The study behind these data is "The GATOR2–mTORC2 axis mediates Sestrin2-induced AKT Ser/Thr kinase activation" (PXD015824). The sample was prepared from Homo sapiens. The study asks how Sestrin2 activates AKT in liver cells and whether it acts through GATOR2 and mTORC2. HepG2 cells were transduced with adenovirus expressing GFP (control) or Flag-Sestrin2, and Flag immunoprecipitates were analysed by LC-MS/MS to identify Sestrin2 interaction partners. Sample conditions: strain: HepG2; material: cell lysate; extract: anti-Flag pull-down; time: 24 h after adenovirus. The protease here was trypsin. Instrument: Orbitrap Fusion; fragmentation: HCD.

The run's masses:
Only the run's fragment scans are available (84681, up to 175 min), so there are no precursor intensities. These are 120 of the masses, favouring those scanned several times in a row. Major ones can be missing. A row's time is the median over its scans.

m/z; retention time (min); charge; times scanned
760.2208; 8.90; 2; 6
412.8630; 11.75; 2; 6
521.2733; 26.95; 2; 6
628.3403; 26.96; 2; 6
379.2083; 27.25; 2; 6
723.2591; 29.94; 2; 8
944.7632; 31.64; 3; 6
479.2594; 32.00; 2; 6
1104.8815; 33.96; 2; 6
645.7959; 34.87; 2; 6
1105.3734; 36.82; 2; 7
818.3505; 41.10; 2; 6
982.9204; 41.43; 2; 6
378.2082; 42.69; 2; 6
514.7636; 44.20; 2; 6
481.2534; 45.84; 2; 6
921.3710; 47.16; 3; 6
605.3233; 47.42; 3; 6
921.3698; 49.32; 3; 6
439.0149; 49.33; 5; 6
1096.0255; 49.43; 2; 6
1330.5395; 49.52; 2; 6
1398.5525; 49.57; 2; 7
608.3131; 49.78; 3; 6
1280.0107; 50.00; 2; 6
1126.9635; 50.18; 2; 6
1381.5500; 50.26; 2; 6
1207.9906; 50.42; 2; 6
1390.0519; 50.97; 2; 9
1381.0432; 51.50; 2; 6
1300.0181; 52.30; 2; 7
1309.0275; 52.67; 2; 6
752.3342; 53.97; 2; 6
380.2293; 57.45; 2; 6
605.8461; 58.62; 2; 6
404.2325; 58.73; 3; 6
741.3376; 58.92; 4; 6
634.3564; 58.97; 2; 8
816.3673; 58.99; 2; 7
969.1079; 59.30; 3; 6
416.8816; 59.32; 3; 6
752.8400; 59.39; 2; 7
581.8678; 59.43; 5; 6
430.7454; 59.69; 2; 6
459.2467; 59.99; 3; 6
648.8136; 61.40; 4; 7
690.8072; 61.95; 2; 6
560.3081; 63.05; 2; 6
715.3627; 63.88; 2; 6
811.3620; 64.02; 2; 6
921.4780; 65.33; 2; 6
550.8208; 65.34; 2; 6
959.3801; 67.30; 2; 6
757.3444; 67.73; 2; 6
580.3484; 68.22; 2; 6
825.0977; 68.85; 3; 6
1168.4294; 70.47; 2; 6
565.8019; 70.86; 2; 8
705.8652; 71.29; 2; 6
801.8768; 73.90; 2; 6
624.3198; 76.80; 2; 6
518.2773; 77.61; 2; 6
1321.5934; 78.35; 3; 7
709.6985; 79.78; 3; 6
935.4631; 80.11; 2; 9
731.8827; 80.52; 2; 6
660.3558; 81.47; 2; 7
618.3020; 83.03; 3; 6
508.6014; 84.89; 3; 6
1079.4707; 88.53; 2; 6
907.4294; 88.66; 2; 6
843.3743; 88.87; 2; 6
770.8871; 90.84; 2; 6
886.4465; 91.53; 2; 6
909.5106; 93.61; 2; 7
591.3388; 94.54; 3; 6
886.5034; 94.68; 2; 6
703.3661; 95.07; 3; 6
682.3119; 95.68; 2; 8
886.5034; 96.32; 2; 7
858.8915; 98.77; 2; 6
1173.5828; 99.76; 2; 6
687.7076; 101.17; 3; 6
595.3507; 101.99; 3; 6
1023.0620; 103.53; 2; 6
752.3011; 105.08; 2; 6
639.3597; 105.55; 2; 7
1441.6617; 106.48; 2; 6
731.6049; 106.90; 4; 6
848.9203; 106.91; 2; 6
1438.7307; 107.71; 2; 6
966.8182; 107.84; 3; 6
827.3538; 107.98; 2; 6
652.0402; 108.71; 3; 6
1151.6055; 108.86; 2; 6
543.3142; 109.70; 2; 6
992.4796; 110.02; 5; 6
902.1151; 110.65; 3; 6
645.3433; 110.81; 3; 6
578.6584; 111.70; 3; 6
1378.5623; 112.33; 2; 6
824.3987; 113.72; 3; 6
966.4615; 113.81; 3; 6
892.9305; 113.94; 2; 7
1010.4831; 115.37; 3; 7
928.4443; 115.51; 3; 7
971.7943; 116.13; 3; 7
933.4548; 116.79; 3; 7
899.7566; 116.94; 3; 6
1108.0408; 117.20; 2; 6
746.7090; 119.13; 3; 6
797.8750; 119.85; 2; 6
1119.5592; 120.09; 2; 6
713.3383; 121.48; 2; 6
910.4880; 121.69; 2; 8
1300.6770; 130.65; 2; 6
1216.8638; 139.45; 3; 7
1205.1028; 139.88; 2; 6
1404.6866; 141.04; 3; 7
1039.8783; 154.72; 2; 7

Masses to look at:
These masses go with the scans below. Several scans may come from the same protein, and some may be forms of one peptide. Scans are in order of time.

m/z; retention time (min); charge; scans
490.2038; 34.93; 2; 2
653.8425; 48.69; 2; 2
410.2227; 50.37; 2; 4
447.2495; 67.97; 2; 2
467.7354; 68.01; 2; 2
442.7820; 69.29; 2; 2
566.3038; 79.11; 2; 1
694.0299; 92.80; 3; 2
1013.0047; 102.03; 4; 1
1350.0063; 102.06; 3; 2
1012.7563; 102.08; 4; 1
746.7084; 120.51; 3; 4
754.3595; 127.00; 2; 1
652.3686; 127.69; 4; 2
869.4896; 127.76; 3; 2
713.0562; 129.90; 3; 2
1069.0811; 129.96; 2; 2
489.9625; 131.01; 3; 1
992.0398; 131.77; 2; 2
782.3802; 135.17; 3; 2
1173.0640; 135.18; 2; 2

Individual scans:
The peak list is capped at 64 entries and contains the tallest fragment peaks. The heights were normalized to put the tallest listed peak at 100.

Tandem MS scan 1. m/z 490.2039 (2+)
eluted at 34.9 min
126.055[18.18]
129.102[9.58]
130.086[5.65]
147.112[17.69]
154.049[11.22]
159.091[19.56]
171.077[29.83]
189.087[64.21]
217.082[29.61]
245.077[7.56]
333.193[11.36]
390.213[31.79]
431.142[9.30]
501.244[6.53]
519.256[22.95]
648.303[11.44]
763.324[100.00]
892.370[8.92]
Best match: SEDEEGWK
Confidence: 99%
From: Gem-associated protein 2 (GEMIN2, O14893)
Peaks accounted for: y1 at 147.112, y2 at 333.193, y3 at 390.213, y4 at 519.256, y5 at 648.303, y6 at 763.324, y7 at 892.370, b2 at 217.082, y1-18 at 129.102, y1-17 at 130.086, y4-18 at 501.244, a2 at 189.087, ED internal at 245.077, DEEG internal at 431.142, W immonium at 159.091

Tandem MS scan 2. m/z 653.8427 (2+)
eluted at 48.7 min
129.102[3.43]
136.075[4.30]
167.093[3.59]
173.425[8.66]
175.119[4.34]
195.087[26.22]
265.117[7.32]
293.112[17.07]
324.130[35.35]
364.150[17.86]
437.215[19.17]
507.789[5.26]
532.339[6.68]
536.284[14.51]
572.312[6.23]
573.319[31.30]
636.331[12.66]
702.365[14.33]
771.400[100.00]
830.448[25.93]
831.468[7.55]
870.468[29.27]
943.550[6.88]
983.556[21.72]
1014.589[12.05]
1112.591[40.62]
Best match: GHELVPLEQER
Confidence: 99%
From: E3 ubiquitin-protein ligase TRIM47 (TRIM47, Q96LD4)
Peaks accounted for: y1 at 175.119, y6 at 771.400, y7 at 870.468, y8 at 983.556, y9 at 1112.591, b2 at 195.087, b3 at 324.130, b4 at 437.215, b5 at 536.284, a2 at 167.093

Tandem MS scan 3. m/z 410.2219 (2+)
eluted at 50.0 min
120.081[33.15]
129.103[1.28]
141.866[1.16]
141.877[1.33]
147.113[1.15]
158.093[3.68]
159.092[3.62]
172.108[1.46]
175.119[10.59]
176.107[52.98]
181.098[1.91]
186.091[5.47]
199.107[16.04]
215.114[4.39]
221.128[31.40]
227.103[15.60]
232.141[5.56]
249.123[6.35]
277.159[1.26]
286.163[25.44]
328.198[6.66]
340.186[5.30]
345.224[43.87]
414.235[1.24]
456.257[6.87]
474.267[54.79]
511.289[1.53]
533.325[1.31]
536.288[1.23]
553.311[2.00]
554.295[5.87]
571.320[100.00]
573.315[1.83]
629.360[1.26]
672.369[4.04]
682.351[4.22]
Best match: FTPELGR
Confidence: 99%
From: Gem-associated protein 2 (GEMIN2, O14893)
Peaks accounted for: y1 at 175.119, y2 at 232.141, y3 at 345.224, y4 at 474.267, y5 at 571.320, y5^2 at 286.163, y6 at 672.369, b2 at 249.123, y1-17 at 158.093, y2-17 at 215.114, y3-17 at 328.198, y4-18 at 456.257, y5-18 at 553.311, y5-17 at 554.295, y5-18^2 at 277.159, a2 at 221.128, TP-18 internal at 181.098, TP internal at 199.107, PE internal at 227.103, PEL internal at 340.186, F immonium at 120.081

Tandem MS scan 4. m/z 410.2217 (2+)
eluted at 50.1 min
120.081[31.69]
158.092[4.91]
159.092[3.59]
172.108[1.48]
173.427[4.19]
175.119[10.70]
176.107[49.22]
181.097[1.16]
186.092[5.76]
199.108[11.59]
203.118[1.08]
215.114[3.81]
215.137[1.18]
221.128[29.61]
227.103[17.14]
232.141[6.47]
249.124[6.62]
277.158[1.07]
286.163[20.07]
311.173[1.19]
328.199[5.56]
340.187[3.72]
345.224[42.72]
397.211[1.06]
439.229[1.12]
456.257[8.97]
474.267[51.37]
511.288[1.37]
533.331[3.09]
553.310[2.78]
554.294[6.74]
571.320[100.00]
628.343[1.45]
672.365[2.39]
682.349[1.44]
The same precursor as scan 3 and at about the same time. Recurring here: that scan's b2, y1, y2, y3, y4, y5, y5^2 and y6.
Best match: FTPELGR
Confidence: 99%
From: Gem-associated protein 2 (GEMIN2, O14893)
Peaks accounted for: y1 at 175.119, y2 at 232.141, y3 at 345.224, y4 at 474.267, y5 at 571.320, y5^2 at 286.163, y6 at 672.365, b2 at 249.124, y1-17 at 158.092, y2-17 at 215.114, y3-17 at 328.199, y4-18 at 456.257, y5-18 at 553.310, y5-17 at 554.294, y5-18^2 at 277.158, a2 at 221.128, TP-18 internal at 181.097, TP internal at 199.108, PE internal at 227.103, PEL internal at 340.187, PELG internal at 397.211, F immonium at 120.081

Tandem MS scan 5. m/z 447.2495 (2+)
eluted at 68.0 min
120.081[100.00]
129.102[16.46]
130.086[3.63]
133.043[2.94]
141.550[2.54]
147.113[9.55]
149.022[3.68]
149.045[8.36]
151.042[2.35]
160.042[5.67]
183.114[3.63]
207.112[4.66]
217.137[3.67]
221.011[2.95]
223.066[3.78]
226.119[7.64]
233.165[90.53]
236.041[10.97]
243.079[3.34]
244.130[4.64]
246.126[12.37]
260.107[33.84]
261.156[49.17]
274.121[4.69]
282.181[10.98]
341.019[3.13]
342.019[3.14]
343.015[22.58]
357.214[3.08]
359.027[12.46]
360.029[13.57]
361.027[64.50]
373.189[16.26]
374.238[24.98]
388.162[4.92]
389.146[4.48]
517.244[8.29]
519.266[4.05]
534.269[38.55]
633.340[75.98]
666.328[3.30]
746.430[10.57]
Best match: FIVC[Carbamidomethyl]LNK
Confidence: 99%
From: DNA-dependent protein kinase catalytic subunit (PRKDC, P78527)
Peaks accounted for: y1 at 147.113, y3 at 374.238, y4 at 534.269, b2 at 261.156, b5 at 633.340, y1-18 at 129.102, y1-17 at 130.086, y2-17 at 244.130, y3-17 at 357.214, y4-17 at 517.244, a2 at 233.165, C[Carbamidomethyl]L-28 internal at 246.126, VC[Carbamidomethyl] internal at 260.107, C[Carbamidomethyl]L internal at 274.121, IVC[Carbamidomethyl] internal at 373.189, C[Carbamidomethyl]LN internal at 388.162, F immonium at 120.081, C(cam) immonium at 133.043

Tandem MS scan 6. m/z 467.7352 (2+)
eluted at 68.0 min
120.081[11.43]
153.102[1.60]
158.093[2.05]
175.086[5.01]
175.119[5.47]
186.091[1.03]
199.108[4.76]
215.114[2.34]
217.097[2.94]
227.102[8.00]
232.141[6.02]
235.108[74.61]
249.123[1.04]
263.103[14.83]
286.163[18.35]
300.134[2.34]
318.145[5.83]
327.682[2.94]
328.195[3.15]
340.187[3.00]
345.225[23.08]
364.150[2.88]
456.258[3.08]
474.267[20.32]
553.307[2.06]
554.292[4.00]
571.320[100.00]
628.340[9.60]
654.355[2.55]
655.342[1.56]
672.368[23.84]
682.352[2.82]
Against scan 3, this peptide measures about 115.03 Da heavier. Recurring here: scan 3's y1, y2, y3, y4, y5, y5^2 and y6. Moved by the same mass: that scan's b2 to 364.150 (b3 here).
Best match: DFTPELGR
Confidence: 99%
From: Gem-associated protein 2 (GEMIN2, O14893)
Peaks accounted for: y1 at 175.119, y2 at 232.141, y3 at 345.225, y4 at 474.267, y5 at 571.320, y5^2 at 286.163, y6 at 672.368, b2 at 263.103, b3 at 364.150, y1-17 at 158.093, y2-17 at 215.114, y3-17 at 328.195, y4-18 at 456.258, y5-18 at 553.307, y5-17 at 554.292, y6-18 at 654.355, y6-17 at 655.342, y6-18^2 at 327.682, a2 at 235.108, TP internal at 199.108, PE internal at 227.102, FT internal at 249.123, PEL internal at 340.187, F immonium at 120.081

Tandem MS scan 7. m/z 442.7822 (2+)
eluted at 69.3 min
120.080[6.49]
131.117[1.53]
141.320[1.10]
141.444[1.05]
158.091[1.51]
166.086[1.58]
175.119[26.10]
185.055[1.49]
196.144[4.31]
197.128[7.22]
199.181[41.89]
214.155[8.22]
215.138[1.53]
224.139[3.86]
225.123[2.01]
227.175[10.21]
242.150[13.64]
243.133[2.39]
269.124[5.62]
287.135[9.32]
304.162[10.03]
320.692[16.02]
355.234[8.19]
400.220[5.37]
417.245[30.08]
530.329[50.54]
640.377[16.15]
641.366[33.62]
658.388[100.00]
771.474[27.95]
Best match: LLQIIER
Confidence: 99%
From: DNA-dependent protein kinase catalytic subunit (PRKDC, P78527)
Peaks accounted for: y1 at 175.119, y2 at 304.162, y3 at 417.245, y4 at 530.329, y5 at 658.388, y6 at 771.474, b2 at 227.175, b3 at 355.234, y1-17 at 158.091, y2-17 at 287.135, y3-17 at 400.220, y5-18 at 640.377, y5-17 at 641.366, y5-18^2 at 320.692, a2 at 199.181, LQ-28 internal at 214.155, IE-28 internal at 215.138, IE-18 internal at 225.123, LQ internal at 242.150, IE internal at 243.133

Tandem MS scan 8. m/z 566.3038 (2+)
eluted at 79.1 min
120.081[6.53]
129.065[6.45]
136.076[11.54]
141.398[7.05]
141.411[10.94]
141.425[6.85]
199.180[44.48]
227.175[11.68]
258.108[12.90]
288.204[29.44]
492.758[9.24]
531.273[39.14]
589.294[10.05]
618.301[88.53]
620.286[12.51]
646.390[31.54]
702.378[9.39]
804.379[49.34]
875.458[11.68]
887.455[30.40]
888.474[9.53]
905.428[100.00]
Best match: LITWSPVC[Carbamidomethyl]R
Confidence: 99%
From: Glutathione peroxidase 1 (GPX1, P07203)
Peaks accounted for: y4 at 531.273, y5 at 618.301, y6 at 804.379, y7 at 905.428, b2 at 227.175, a2 at 199.180

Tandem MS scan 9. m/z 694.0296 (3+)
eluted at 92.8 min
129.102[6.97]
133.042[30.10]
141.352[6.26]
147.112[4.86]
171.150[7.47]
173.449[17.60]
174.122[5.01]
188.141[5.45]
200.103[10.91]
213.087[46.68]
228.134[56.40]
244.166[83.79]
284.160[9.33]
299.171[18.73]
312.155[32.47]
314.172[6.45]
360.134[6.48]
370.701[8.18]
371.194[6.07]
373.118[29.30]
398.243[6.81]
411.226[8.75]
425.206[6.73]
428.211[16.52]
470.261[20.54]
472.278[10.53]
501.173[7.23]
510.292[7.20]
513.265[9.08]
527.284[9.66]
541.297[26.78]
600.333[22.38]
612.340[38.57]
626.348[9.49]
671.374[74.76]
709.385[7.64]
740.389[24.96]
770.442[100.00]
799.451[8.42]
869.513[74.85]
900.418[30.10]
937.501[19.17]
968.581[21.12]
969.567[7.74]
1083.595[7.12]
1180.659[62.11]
Best match: VQIEAAQC[Carbamidomethyl]PDVVVAQIDPK
Confidence: 99%
From: Gem-associated protein 2 (GEMIN2, O14893)
Peaks accounted for: y1 at 147.112, y2 at 244.166, y4 at 472.278, y5 at 600.333, y6 at 671.374, y7 at 770.442, y8 at 869.513, y9 at 968.581, y10 at 1083.595, y11 at 1180.659, b2 at 228.134, b4 at 470.261, b5 at 541.297, b6 at 612.340, b7 at 740.389, b8 at 900.418, y1-18 at 129.102, AQ internal at 200.103, PD internal at 213.087, VAQ internal at 299.171, PDV internal at 312.155, IEA internal at 314.172, AQC[Carbamidomethyl] internal at 360.134, QIE internal at 371.194, C[Carbamidomethyl]PD internal at 373.118, VVAQ internal at 398.243, PDVV internal at 411.226, AQID internal at 428.211, QC[Carbamidomethyl]PD internal at 501.173, PDVVV internal at 510.292, C(cam) immonium at 133.042

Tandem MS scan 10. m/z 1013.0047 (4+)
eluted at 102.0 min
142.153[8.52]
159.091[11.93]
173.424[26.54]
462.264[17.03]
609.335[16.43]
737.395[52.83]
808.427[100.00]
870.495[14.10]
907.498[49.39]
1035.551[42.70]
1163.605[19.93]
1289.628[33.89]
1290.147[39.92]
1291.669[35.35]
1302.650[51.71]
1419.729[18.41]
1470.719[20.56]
Best match: KQSVNISLSGC[Carbamidomethyl]QPAPEGYSPTLQWQQQQVAQFSTVR with an M+1 precursor
Confidence: 90%
From: Gem-associated protein 2 (GEMIN2, O14893)
Peaks accounted for: y4 at 462.264, y5 at 609.335, y6 at 737.395, y7 at 808.427, y8 at 907.498, y9 at 1035.551, y10 at 1163.605, y11 at 1291.669, y12 at 1419.729, y22^2 at 1289.628, b8 at 870.495, b12 at 1302.650, b14 at 1470.719, W immonium at 159.091

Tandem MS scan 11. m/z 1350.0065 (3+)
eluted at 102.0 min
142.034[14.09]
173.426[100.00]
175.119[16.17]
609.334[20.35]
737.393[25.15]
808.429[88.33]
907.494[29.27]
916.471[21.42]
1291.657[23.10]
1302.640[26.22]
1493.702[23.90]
Best match: KQSVNISLSGC[Carbamidomethyl]QPAPEGYSPTLQWQQQQVAQFSTVR
Confidence: 60%
From: Gem-associated protein 2 (GEMIN2, O14893), if the peptide is right
Peaks accounted for: y1 at 175.119, y5 at 609.334, y6 at 737.393, y7 at 808.429, y8 at 907.494, y11 at 1291.657, b12 at 1302.640

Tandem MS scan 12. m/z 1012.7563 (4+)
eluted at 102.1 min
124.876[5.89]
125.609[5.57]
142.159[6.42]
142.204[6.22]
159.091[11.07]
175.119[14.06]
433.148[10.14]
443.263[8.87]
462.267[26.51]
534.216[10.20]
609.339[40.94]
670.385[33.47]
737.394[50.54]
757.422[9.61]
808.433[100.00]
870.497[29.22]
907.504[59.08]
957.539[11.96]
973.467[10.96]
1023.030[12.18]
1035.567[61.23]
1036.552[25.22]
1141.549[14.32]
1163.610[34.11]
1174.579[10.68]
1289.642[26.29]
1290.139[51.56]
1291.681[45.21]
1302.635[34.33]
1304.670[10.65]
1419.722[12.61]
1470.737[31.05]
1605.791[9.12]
Best match: KQSVNISLSGC[Carbamidomethyl]QPAPEGYSPTLQWQQQQVAQFSTVR
Confidence: 99%
From: Gem-associated protein 2 (GEMIN2, O14893)
Peaks accounted for: y1 at 175.119, y4 at 462.267, y5 at 609.339, y6 at 737.394, y7 at 808.433, y8 at 907.504, y9 at 1035.567, y10 at 1163.610, y11 at 1291.681, y12 at 1419.722, y13 at 1605.791, y17^2 at 1023.030, y22^2 at 1289.642, b4 at 443.263, b6 at 670.385, b7 at 757.422, b8 at 870.497, b9 at 957.539, b11 at 1174.579, b12 at 1302.635, b14 at 1470.737, SGC[Carbamidomethyl]Q internal at 433.148, PEGYS internal at 534.216, W immonium at 159.091, y22^2 iso1 at 1290.139

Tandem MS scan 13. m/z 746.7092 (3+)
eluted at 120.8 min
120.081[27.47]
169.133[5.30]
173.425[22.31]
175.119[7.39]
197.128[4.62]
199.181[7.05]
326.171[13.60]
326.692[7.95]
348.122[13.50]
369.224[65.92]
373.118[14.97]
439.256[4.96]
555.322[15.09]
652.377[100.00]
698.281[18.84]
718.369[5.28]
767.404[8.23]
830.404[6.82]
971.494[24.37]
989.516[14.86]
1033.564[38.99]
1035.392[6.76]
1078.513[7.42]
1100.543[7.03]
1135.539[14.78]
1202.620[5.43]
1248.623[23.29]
Best match: LLPVEPC[Carbamidomethyl]DLTEGFDPSVPPR
Confidence: 90%
From: Gem-associated protein 2 (GEMIN2, O14893)
Peaks accounted for: y1 at 175.119, y3 at 369.224, y5 at 555.322, y6 at 652.377, y6^2 at 326.692, y7 at 767.404, y9 at 971.494, y10 at 1100.543, a2 at 199.181, PV-28 internal at 169.133, PV internal at 197.128, PVE internal at 326.171, PC[Carbamidomethyl]D internal at 373.118, LPVE internal at 439.256, PVEPC[Carbamidomethyl]D internal at 698.281, F immonium at 120.081

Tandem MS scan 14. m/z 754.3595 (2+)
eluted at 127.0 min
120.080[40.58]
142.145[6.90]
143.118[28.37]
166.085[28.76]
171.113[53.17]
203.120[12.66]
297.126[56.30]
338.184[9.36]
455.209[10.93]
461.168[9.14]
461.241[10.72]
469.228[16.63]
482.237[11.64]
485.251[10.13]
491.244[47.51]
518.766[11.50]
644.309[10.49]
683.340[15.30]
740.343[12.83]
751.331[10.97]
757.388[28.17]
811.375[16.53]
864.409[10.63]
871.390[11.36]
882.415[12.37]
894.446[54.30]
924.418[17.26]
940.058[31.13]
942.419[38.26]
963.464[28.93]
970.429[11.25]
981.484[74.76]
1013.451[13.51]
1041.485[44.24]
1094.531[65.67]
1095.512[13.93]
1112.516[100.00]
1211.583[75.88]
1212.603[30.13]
Best match: VAAC[Carbamidomethyl]ELLHSMVMF
Confidence: 99%
From: DNA-dependent protein kinase catalytic subunit (PRKDC, P78527)
Peaks accounted for: y1 at 166.085, y2 at 297.126, y6 at 751.331, y7 at 864.409, b2 at 171.113, b6 at 644.309, b7 at 757.388, b8 at 894.446, b9 at 981.484, b9^2 at 491.244, b10 at 1112.516, b11 at 1211.583, b9-18 at 963.464, b9-18^2 at 482.237, b10-18 at 1094.531, a2 at 143.118, LHS internal at 338.184, HSMV internal at 455.209, F immonium at 120.080

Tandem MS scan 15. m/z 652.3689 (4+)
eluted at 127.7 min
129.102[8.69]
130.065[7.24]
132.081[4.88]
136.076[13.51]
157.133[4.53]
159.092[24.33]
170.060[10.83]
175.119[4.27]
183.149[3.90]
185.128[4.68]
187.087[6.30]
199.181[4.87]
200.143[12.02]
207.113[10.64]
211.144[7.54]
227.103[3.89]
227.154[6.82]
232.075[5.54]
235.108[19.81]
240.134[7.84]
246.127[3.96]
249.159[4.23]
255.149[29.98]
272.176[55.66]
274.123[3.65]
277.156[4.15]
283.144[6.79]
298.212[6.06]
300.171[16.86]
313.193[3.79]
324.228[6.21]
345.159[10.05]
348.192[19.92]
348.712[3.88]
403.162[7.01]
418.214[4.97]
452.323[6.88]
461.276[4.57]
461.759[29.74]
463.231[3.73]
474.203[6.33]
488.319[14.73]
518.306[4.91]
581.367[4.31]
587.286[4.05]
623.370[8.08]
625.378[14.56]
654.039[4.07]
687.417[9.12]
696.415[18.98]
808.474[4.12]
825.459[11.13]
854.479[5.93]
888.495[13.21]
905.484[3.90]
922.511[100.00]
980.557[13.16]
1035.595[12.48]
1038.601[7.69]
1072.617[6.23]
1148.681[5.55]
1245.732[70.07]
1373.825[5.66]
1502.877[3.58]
Best match: WLYALLAC[Carbamidomethyl]LEKPLLPEAHSLIR
Confidence: 99%
From: Gem-associated protein 2 (GEMIN2, O14893)
Peaks accounted for: y1 at 175.119, y4 at 488.319, y5 at 625.378, y5^2 at 313.193, y6 at 696.415, y6^2 at 348.712, y7 at 825.459, y8 at 922.511, y8^2 at 461.759, y9 at 1035.595, y9^2 at 518.306, y10 at 1148.681, y11 at 1245.732, y11^2 at 623.370, y12 at 1373.825, y12^2 at 687.417, y13 at 1502.877, y14^2 at 808.474, y15^2 at 888.495, y17^2 at 980.557, y17^3 at 654.039, y19^2 at 1072.617, b2 at 300.171, b3 at 463.231, y8-17 at 905.484, a2 at 272.176, AL-28 internal at 157.133, PL-28 internal at 183.149, AL internal at 185.128, YA-28 internal at 207.113, PL internal at 211.144, PE internal at 227.103, AC[Carbamidomethyl] internal at 232.075, YA internal at 235.108, C[Carbamidomethyl]L-28 internal at 246.127, LY-28 internal at 249.159, C[Carbamidomethyl]L internal at 274.123, LY internal at 277.156, ALL internal at 298.212, PLL internal at 324.228, LAC[Carbamidomethyl] internal at 345.159, LYA internal at 348.192, C[Carbamidomethyl]LE internal at 403.162, KPLL internal at 452.323, LYAL internal at 461.276, AC[Carbamidomethyl]LE internal at 474.203, Y immonium at 136.076, W immonium at 159.092

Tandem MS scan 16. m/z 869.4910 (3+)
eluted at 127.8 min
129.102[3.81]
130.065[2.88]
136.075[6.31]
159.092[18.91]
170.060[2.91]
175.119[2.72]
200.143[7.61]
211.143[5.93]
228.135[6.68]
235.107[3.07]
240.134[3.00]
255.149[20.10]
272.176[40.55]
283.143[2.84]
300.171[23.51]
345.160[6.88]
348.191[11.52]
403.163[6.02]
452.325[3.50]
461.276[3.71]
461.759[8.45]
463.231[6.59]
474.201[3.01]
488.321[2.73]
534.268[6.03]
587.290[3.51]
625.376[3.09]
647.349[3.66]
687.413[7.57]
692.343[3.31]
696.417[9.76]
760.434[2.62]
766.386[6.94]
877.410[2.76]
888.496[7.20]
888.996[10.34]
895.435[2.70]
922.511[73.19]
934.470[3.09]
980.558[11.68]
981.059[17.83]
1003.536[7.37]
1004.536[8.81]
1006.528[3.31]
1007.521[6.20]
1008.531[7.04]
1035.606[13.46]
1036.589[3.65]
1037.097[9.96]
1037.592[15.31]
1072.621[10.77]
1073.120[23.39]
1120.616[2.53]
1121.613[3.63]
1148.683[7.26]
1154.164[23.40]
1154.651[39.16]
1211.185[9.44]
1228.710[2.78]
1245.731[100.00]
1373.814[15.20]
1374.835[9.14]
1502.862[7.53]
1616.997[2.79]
Same neutral mass as scan 15, in a different charge state and at about the same time. Shared peaks include that scan's y10, y11, y12, y12^2, y13, y15^2, y17^2 and y19^2.
Best match: WLYALLAC[Carbamidomethyl]LEKPLLPEAHSLIR
Confidence: 99%
From: Gem-associated protein 2 (GEMIN2, O14893)
Peaks accounted for: y1 at 175.119, y4 at 488.321, y5 at 625.376, y6 at 696.417, y8 at 922.511, y8^2 at 461.759, y9 at 1035.606, y10 at 1148.683, y11 at 1245.731, y12 at 1373.814, y12^2 at 687.413, y13 at 1502.862, y15^2 at 888.496, y17^2 at 980.558, y18^2 at 1037.097, y19^2 at 1072.621, y20^2 at 1154.164, b2 at 300.171, b3 at 463.231, b4 at 534.268, b5 at 647.349, b6 at 760.434, y11-17 at 1228.710, a2 at 272.176, PL internal at 211.143, YA internal at 235.107, LAC[Carbamidomethyl] internal at 345.160, LYA internal at 348.191, C[Carbamidomethyl]LE internal at 403.163, KPLL internal at 452.325, LYAL internal at 461.276, AC[Carbamidomethyl]LE internal at 474.201, Y immonium at 136.075, W immonium at 159.092, y15^2 iso1 at 888.996, y17^2 iso1 at 981.059, y18^2 iso1 at 1037.592, y19^2 iso1 at 1073.120

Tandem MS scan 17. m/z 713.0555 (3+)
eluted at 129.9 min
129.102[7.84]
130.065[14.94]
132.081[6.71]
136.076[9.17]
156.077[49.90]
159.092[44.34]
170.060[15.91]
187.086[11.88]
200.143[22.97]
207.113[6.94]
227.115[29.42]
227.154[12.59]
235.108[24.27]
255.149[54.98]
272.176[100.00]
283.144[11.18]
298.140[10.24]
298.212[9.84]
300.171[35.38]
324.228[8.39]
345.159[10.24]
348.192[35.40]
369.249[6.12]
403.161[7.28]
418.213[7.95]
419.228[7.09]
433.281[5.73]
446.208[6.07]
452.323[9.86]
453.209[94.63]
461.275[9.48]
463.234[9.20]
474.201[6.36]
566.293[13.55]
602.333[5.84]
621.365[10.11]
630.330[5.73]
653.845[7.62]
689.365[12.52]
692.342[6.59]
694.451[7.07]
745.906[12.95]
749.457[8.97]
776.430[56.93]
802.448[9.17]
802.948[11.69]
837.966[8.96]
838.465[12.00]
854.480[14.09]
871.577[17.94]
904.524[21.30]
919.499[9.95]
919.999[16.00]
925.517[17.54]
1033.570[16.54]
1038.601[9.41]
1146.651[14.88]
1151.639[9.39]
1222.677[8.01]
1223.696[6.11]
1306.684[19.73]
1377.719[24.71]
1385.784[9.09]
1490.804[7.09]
Relative to scan 15, this peptide measures about 469.30 Da lighter. Recurring here: that scan's b2 and b3. Moved by the same mass: scan 15's y5 to 156.077 (y1 here), y6 to 227.115 (y2 here), y8 to 453.209 (y4 here), y9 to 566.293 (y5 here), y11 to 776.430 (y7 here).
Best match: WLYALLAC[Carbamidomethyl]LEKPLLPEAH
Confidence: 99%
From: Gem-associated protein 2 (GEMIN2, O14893)
Peaks accounted for: y1 at 156.077, y2 at 227.115, y4 at 453.209, y5 at 566.293, y7 at 776.430, y8 at 904.524, y9 at 1033.570, y10 at 1146.651, y11 at 1306.684, y11^2 at 653.845, y12 at 1377.719, y12^2 at 689.365, y13 at 1490.804, y13^2 at 745.906, y14^2 at 802.448, y15^2 at 837.966, y16^2 at 919.499, b2 at 300.171, b3 at 463.234, a2 at 272.176, YA-28 internal at 207.113, YA internal at 235.108, PEA internal at 298.140, ALL internal at 298.212, PLL internal at 324.228, LAC[Carbamidomethyl] internal at 345.159, LYA internal at 348.192, ALLA internal at 369.249, KPLL internal at 452.323, LYAL internal at 461.275, AC[Carbamidomethyl]LE internal at 474.201, PLLPEA internal at 621.365, Y immonium at 136.076, W immonium at 159.092, y14^2 iso1 at 802.948, y15^2 iso1 at 838.465, y16^2 iso1 at 919.999

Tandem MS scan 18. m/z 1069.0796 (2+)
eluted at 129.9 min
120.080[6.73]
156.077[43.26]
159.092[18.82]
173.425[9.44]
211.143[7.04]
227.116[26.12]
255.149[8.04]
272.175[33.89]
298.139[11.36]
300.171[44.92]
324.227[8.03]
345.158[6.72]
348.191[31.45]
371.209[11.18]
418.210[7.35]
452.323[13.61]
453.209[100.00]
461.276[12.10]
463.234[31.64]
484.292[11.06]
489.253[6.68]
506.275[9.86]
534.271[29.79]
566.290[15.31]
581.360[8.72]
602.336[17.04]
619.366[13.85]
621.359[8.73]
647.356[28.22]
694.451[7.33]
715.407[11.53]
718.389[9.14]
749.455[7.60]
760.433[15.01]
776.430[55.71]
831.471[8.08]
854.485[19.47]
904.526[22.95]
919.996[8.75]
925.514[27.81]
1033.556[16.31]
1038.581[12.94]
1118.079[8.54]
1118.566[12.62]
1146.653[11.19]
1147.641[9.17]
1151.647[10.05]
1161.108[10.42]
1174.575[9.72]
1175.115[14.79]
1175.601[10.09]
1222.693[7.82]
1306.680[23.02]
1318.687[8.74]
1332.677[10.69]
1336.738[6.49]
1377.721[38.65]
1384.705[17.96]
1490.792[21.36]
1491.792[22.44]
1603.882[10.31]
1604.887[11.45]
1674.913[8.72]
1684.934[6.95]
The same neutral mass as scan 17, in a different charge state and at about the same time. The peaks in common include scan 17's y5, y7, y8, y9, y10, y11, y12 and y13.
Best match: WLYALLAC[Carbamidomethyl]LEKPLLPEAH
Confidence: 99%
From: Gem-associated protein 2 (GEMIN2, O14893)
Peaks accounted for: y1 at 156.077, y2 at 227.116, y4 at 453.209, y5 at 566.290, y7 at 776.430, y8 at 904.526, y9 at 1033.556, y10 at 1146.653, y11 at 1306.680, y12 at 1377.721, y13 at 1490.792, y14 at 1603.882, y15 at 1674.913, b2 at 300.171, b3 at 463.234, b4 at 534.271, b5 at 647.356, b6 at 760.433, b7 at 831.471, b14 at 1684.934, a2 at 272.175, a4 at 506.275, PL internal at 211.143, PEA internal at 298.139, PLL internal at 324.227, LAC[Carbamidomethyl] internal at 345.158, LYA internal at 348.191, KPLL internal at 452.323, LYAL internal at 461.276, PLLPEA internal at 621.359, W immonium at 159.092, y13 iso1 at 1491.792, y14 iso1 at 1604.887

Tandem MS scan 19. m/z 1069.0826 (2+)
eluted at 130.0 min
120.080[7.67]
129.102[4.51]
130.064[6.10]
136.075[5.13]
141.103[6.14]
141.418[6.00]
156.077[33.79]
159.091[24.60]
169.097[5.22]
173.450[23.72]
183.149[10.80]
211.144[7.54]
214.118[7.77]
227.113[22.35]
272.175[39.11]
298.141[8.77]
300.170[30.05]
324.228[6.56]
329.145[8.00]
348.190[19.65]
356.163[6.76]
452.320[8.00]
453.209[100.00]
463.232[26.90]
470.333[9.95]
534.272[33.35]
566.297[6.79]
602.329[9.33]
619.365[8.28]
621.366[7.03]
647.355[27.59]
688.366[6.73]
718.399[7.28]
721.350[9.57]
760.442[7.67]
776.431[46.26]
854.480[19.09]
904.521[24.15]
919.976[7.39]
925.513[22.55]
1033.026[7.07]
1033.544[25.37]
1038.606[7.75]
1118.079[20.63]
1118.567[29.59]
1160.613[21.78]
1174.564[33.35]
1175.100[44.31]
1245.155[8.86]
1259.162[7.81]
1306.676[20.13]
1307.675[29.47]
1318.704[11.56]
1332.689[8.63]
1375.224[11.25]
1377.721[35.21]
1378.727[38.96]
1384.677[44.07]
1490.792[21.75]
Same neutral mass as scan 17, in a different charge state and at about the same time. The peaks in common include scan 17's y2, y4, y5, y7, y8, y11, y12 and y13.
Best match: WLYALLAC[Carbamidomethyl]LEKPLLPEAH
Confidence: 99%
From: Gem-associated protein 2 (GEMIN2, O14893)
Peaks accounted for: y1 at 156.077, y2 at 227.113, y3 at 356.163, y4 at 453.209, y5 at 566.297, y7 at 776.431, y8 at 904.521, y11 at 1306.676, y12 at 1377.721, y13 at 1490.792, b2 at 300.170, b3 at 463.232, b4 at 534.272, b5 at 647.355, b6 at 760.442, a2 at 272.175, PL-28 internal at 183.149, PL internal at 211.144, PEA internal at 298.141, PLL internal at 324.228, LYA internal at 348.190, KPLL internal at 452.320, Y immonium at 136.075, W immonium at 159.091, y11 iso1 at 1307.675, y12 iso1 at 1378.727

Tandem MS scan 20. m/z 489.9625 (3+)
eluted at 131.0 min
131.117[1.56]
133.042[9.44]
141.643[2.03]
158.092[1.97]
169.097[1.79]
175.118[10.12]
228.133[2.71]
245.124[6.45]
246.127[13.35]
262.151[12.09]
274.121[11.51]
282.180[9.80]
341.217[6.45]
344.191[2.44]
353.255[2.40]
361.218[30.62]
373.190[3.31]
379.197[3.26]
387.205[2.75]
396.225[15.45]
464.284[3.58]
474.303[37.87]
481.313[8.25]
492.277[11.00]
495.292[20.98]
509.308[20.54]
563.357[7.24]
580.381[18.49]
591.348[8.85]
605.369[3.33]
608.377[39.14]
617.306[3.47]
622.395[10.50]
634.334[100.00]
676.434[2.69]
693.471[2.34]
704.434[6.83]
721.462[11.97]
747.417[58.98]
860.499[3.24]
Best match: VPALNLLIC[Carbamidomethyl]LVSR
Confidence: 99%
From: Gem-associated protein 2 (GEMIN2, O14893)
Peaks accounted for: y1 at 175.118, y2 at 262.151, y3 at 361.218, y4 at 474.303, y5 at 634.334, y6 at 747.417, y7 at 860.499, b5 at 495.292, b6 at 608.377, b7 at 721.462, y1-17 at 158.092, y2-17 at 245.124, y3-17 at 344.191, y5-17 at 617.306, b6-17 at 591.348, b7-17 at 704.434, a6 at 580.381, PA internal at 169.097, LN internal at 228.133, IC[Carbamidomethyl]-28 internal at 246.127, IC[Carbamidomethyl] internal at 274.121, PAL internal at 282.180, LNL internal at 341.217, C[Carbamidomethyl]LV internal at 373.190, LIC[Carbamidomethyl] internal at 387.205, PALN internal at 396.225, PALNL internal at 509.308, PALNLL internal at 622.395, C(cam) immonium at 133.042

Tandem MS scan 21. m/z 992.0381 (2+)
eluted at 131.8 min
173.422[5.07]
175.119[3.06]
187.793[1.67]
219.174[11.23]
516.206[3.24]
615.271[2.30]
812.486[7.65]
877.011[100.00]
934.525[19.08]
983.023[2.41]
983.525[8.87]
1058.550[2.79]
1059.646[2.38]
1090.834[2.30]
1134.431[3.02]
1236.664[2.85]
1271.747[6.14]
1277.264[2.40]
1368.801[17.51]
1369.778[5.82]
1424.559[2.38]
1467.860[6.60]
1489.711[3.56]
Best match: DDERVPALNLLIC[Carbamidomethyl]LVSR
Confidence: 99%
From: Gem-associated protein 2 (GEMIN2, O14893)
Peaks accounted for: y1 at 175.119, y11 at 1271.747, y12 at 1368.801, y13 at 1467.860, y14^2 at 812.486, y15^2 at 877.011, y16^2 at 934.525, b4 at 516.206, b5 at 615.271, b11 at 1236.664, precursor-18^2 at 983.023, precursor-17^2 at 983.525

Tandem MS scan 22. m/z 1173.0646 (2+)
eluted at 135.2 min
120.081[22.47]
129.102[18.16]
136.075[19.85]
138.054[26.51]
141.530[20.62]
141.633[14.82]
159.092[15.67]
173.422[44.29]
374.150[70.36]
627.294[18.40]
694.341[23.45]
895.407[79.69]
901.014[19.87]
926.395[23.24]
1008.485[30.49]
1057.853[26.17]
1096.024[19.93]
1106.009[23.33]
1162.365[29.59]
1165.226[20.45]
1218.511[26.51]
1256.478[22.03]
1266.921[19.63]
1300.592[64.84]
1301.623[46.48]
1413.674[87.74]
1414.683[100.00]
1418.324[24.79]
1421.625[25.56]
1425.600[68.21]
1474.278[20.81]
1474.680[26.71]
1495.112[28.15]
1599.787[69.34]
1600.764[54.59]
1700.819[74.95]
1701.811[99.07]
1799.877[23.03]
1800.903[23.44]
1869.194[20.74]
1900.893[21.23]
Best match: MNQATVTSVLEYLSNWFGER
Confidence: 90%
From: Gem-associated protein 2 (GEMIN2, O14893)
Peaks accounted for: y5 at 694.341, y7 at 895.407, y8 at 1008.485, y10 at 1300.592, y11 at 1413.674, y13 at 1599.787, y14 at 1700.819, y15 at 1799.877, b3 at 374.150, b6-18 at 627.294, F immonium at 120.081, Y immonium at 136.075, W immonium at 159.092, y11 iso1 at 1414.683, y14 iso1 at 1701.811

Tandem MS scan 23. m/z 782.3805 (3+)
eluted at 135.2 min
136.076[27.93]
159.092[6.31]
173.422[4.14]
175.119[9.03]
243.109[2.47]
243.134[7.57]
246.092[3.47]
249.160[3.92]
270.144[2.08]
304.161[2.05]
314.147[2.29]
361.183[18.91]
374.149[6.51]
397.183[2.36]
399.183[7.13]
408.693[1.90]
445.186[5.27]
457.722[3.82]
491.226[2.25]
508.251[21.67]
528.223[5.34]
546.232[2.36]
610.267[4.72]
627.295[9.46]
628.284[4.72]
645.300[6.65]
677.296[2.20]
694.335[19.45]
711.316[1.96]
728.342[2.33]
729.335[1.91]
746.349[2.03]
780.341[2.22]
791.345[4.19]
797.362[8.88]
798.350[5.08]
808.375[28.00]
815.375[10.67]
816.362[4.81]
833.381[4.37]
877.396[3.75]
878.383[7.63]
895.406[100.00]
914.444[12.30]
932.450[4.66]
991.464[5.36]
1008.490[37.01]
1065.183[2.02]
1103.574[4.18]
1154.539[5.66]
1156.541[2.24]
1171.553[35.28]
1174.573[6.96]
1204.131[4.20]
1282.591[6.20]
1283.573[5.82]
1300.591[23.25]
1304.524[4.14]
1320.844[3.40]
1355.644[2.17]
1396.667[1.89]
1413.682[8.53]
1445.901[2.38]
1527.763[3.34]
The same neutral mass as scan 22, at another charge and at about the same time. The peaks in common include scan 22's b3, y5, y7, y8, y10 and y11.
Best match: MNQATVTSVLEYLSNWFGER
Confidence: 99%
From: Gem-associated protein 2 (GEMIN2, O14893)
Peaks accounted for: y1 at 175.119, y2 at 304.161, y3 at 361.183, y4 at 508.251, y5 at 694.335, y6 at 808.375, y7 at 895.406, y8 at 1008.490, y9 at 1171.553, y10 at 1300.591, y11 at 1413.682, b2 at 246.092, b3 at 374.149, b4 at 445.186, b5 at 546.232, b6 at 645.300, b7 at 746.349, b8 at 833.381, b9 at 932.450, b11 at 1174.573, y4-17 at 491.226, y5-17 at 677.296, y6-17 at 791.345, y7-18 at 877.396, y7-17 at 878.383, y8-17 at 991.464, y9-17 at 1154.539, y10-18 at 1282.591, y10-17 at 1283.573, y11-17 at 1396.667, b5-18 at 528.223, b6-18 at 627.295, b7-18 at 728.342, b8-18 at 815.375, b8-17 at 816.362, b9-18 at 914.444, NQ internal at 243.109, LE internal at 243.134, NQA internal at 314.147, Y immonium at 136.076, W immonium at 159.092

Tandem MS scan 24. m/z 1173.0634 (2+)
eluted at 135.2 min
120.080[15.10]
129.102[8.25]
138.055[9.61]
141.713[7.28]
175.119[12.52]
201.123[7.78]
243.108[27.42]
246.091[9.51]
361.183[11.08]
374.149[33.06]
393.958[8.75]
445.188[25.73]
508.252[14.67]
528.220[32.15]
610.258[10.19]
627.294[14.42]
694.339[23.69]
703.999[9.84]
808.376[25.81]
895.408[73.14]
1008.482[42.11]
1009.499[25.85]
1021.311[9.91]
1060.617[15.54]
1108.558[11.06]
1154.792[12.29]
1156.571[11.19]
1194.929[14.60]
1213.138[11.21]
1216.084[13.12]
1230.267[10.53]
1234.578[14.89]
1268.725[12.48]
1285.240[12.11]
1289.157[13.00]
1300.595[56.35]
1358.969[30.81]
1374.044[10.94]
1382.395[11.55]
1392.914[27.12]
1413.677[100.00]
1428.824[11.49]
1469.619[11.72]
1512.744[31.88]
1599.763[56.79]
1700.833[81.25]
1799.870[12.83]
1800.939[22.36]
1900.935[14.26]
The same precursor as scan 22 and at about the same time. The peaks in common include that scan's y5, y7, y8, y10, y11, y13, y14 and y15.
Best match: MNQATVTSVLEYLSNWFGER
Confidence: 99%
From: Gem-associated protein 2 (GEMIN2, O14893)
Peaks accounted for: y1 at 175.119, y3 at 361.183, y4 at 508.252, y5 at 694.339, y6 at 808.376, y7 at 895.408, y8 at 1008.482, y10 at 1300.595, y11 at 1413.677, y12 at 1512.744, y13 at 1599.763, y14 at 1700.833, y15 at 1799.870, y16 at 1900.935, b2 at 246.091, b3 at 374.149, b4 at 445.188, b5-18 at 528.220, b6-18 at 627.294, b11-18 at 1156.571, TV internal at 201.123, NQ internal at 243.108, F immonium at 120.080

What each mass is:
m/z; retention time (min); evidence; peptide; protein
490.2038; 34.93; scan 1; SEDEEGWK; GEMIN2
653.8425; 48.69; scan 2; GHELVPLEQER; TRIM47
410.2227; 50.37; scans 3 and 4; FTPELGR; GEMIN2
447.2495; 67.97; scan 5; FIVC[Carbamidomethyl]LNK; PRKDC
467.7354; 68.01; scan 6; DFTPELGR; GEMIN2
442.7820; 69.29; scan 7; LLQIIER; PRKDC
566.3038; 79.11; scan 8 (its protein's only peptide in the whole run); LITWSPVC[Carbamidomethyl]R; GPX1 (rests on one peptide)
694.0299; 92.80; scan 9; VQIEAAQC[Carbamidomethyl]PDVVVAQIDPK; GEMIN2
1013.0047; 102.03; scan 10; KQSVNISLSGC[Carbamidomethyl]QPAPEGYSPTLQWQQQQVAQFSTVR with an M+1 precursor; GEMIN2
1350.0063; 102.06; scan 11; KQSVNISLSGC[Carbamidomethyl]QPAPEGYSPTLQWQQQQVAQFSTVR (uncertain); GEMIN2, if the peptide is right
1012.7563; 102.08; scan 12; KQSVNISLSGC[Carbamidomethyl]QPAPEGYSPTLQWQQQQVAQFSTVR; GEMIN2
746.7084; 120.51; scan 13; LLPVEPC[Carbamidomethyl]DLTEGFDPSVPPR; GEMIN2
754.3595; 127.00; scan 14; VAAC[Carbamidomethyl]ELLHSMVMF; PRKDC
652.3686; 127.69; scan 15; WLYALLAC[Carbamidomethyl]LEKPLLPEAHSLIR; GEMIN2
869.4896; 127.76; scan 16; WLYALLAC[Carbamidomethyl]LEKPLLPEAHSLIR; GEMIN2
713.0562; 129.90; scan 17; WLYALLAC[Carbamidomethyl]LEKPLLPEAH; GEMIN2
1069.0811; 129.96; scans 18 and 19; WLYALLAC[Carbamidomethyl]LEKPLLPEAH; GEMIN2
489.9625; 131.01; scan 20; VPALNLLIC[Carbamidomethyl]LVSR; GEMIN2
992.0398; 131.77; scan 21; DDERVPALNLLIC[Carbamidomethyl]LVSR; GEMIN2
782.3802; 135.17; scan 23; MNQATVTSVLEYLSNWFGER; GEMIN2
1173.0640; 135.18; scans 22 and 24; MNQATVTSVLEYLSNWFGER; GEMIN2

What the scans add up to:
- Scans 1, 3, 4, 6, 9, 10, 12, 13, 15, 16, 17, 18, 19, 20, 21, 22, 23 and 24: 11 peptides of Gem-associated protein 2 (GEMIN2, O14893). These scans cover residues 28-47, 56-74, 79-114, 138-145, 186-235 and 252-268 of its 280 residues. Scan 11 may belong here too.
- Scans 5, 7 and 14: 3 peptides of DNA-dependent protein kinase catalytic subunit (PRKDC, P78527). These scans cover residues 928-940, 2360-2366 and 3468-3474 of its 4128 residues.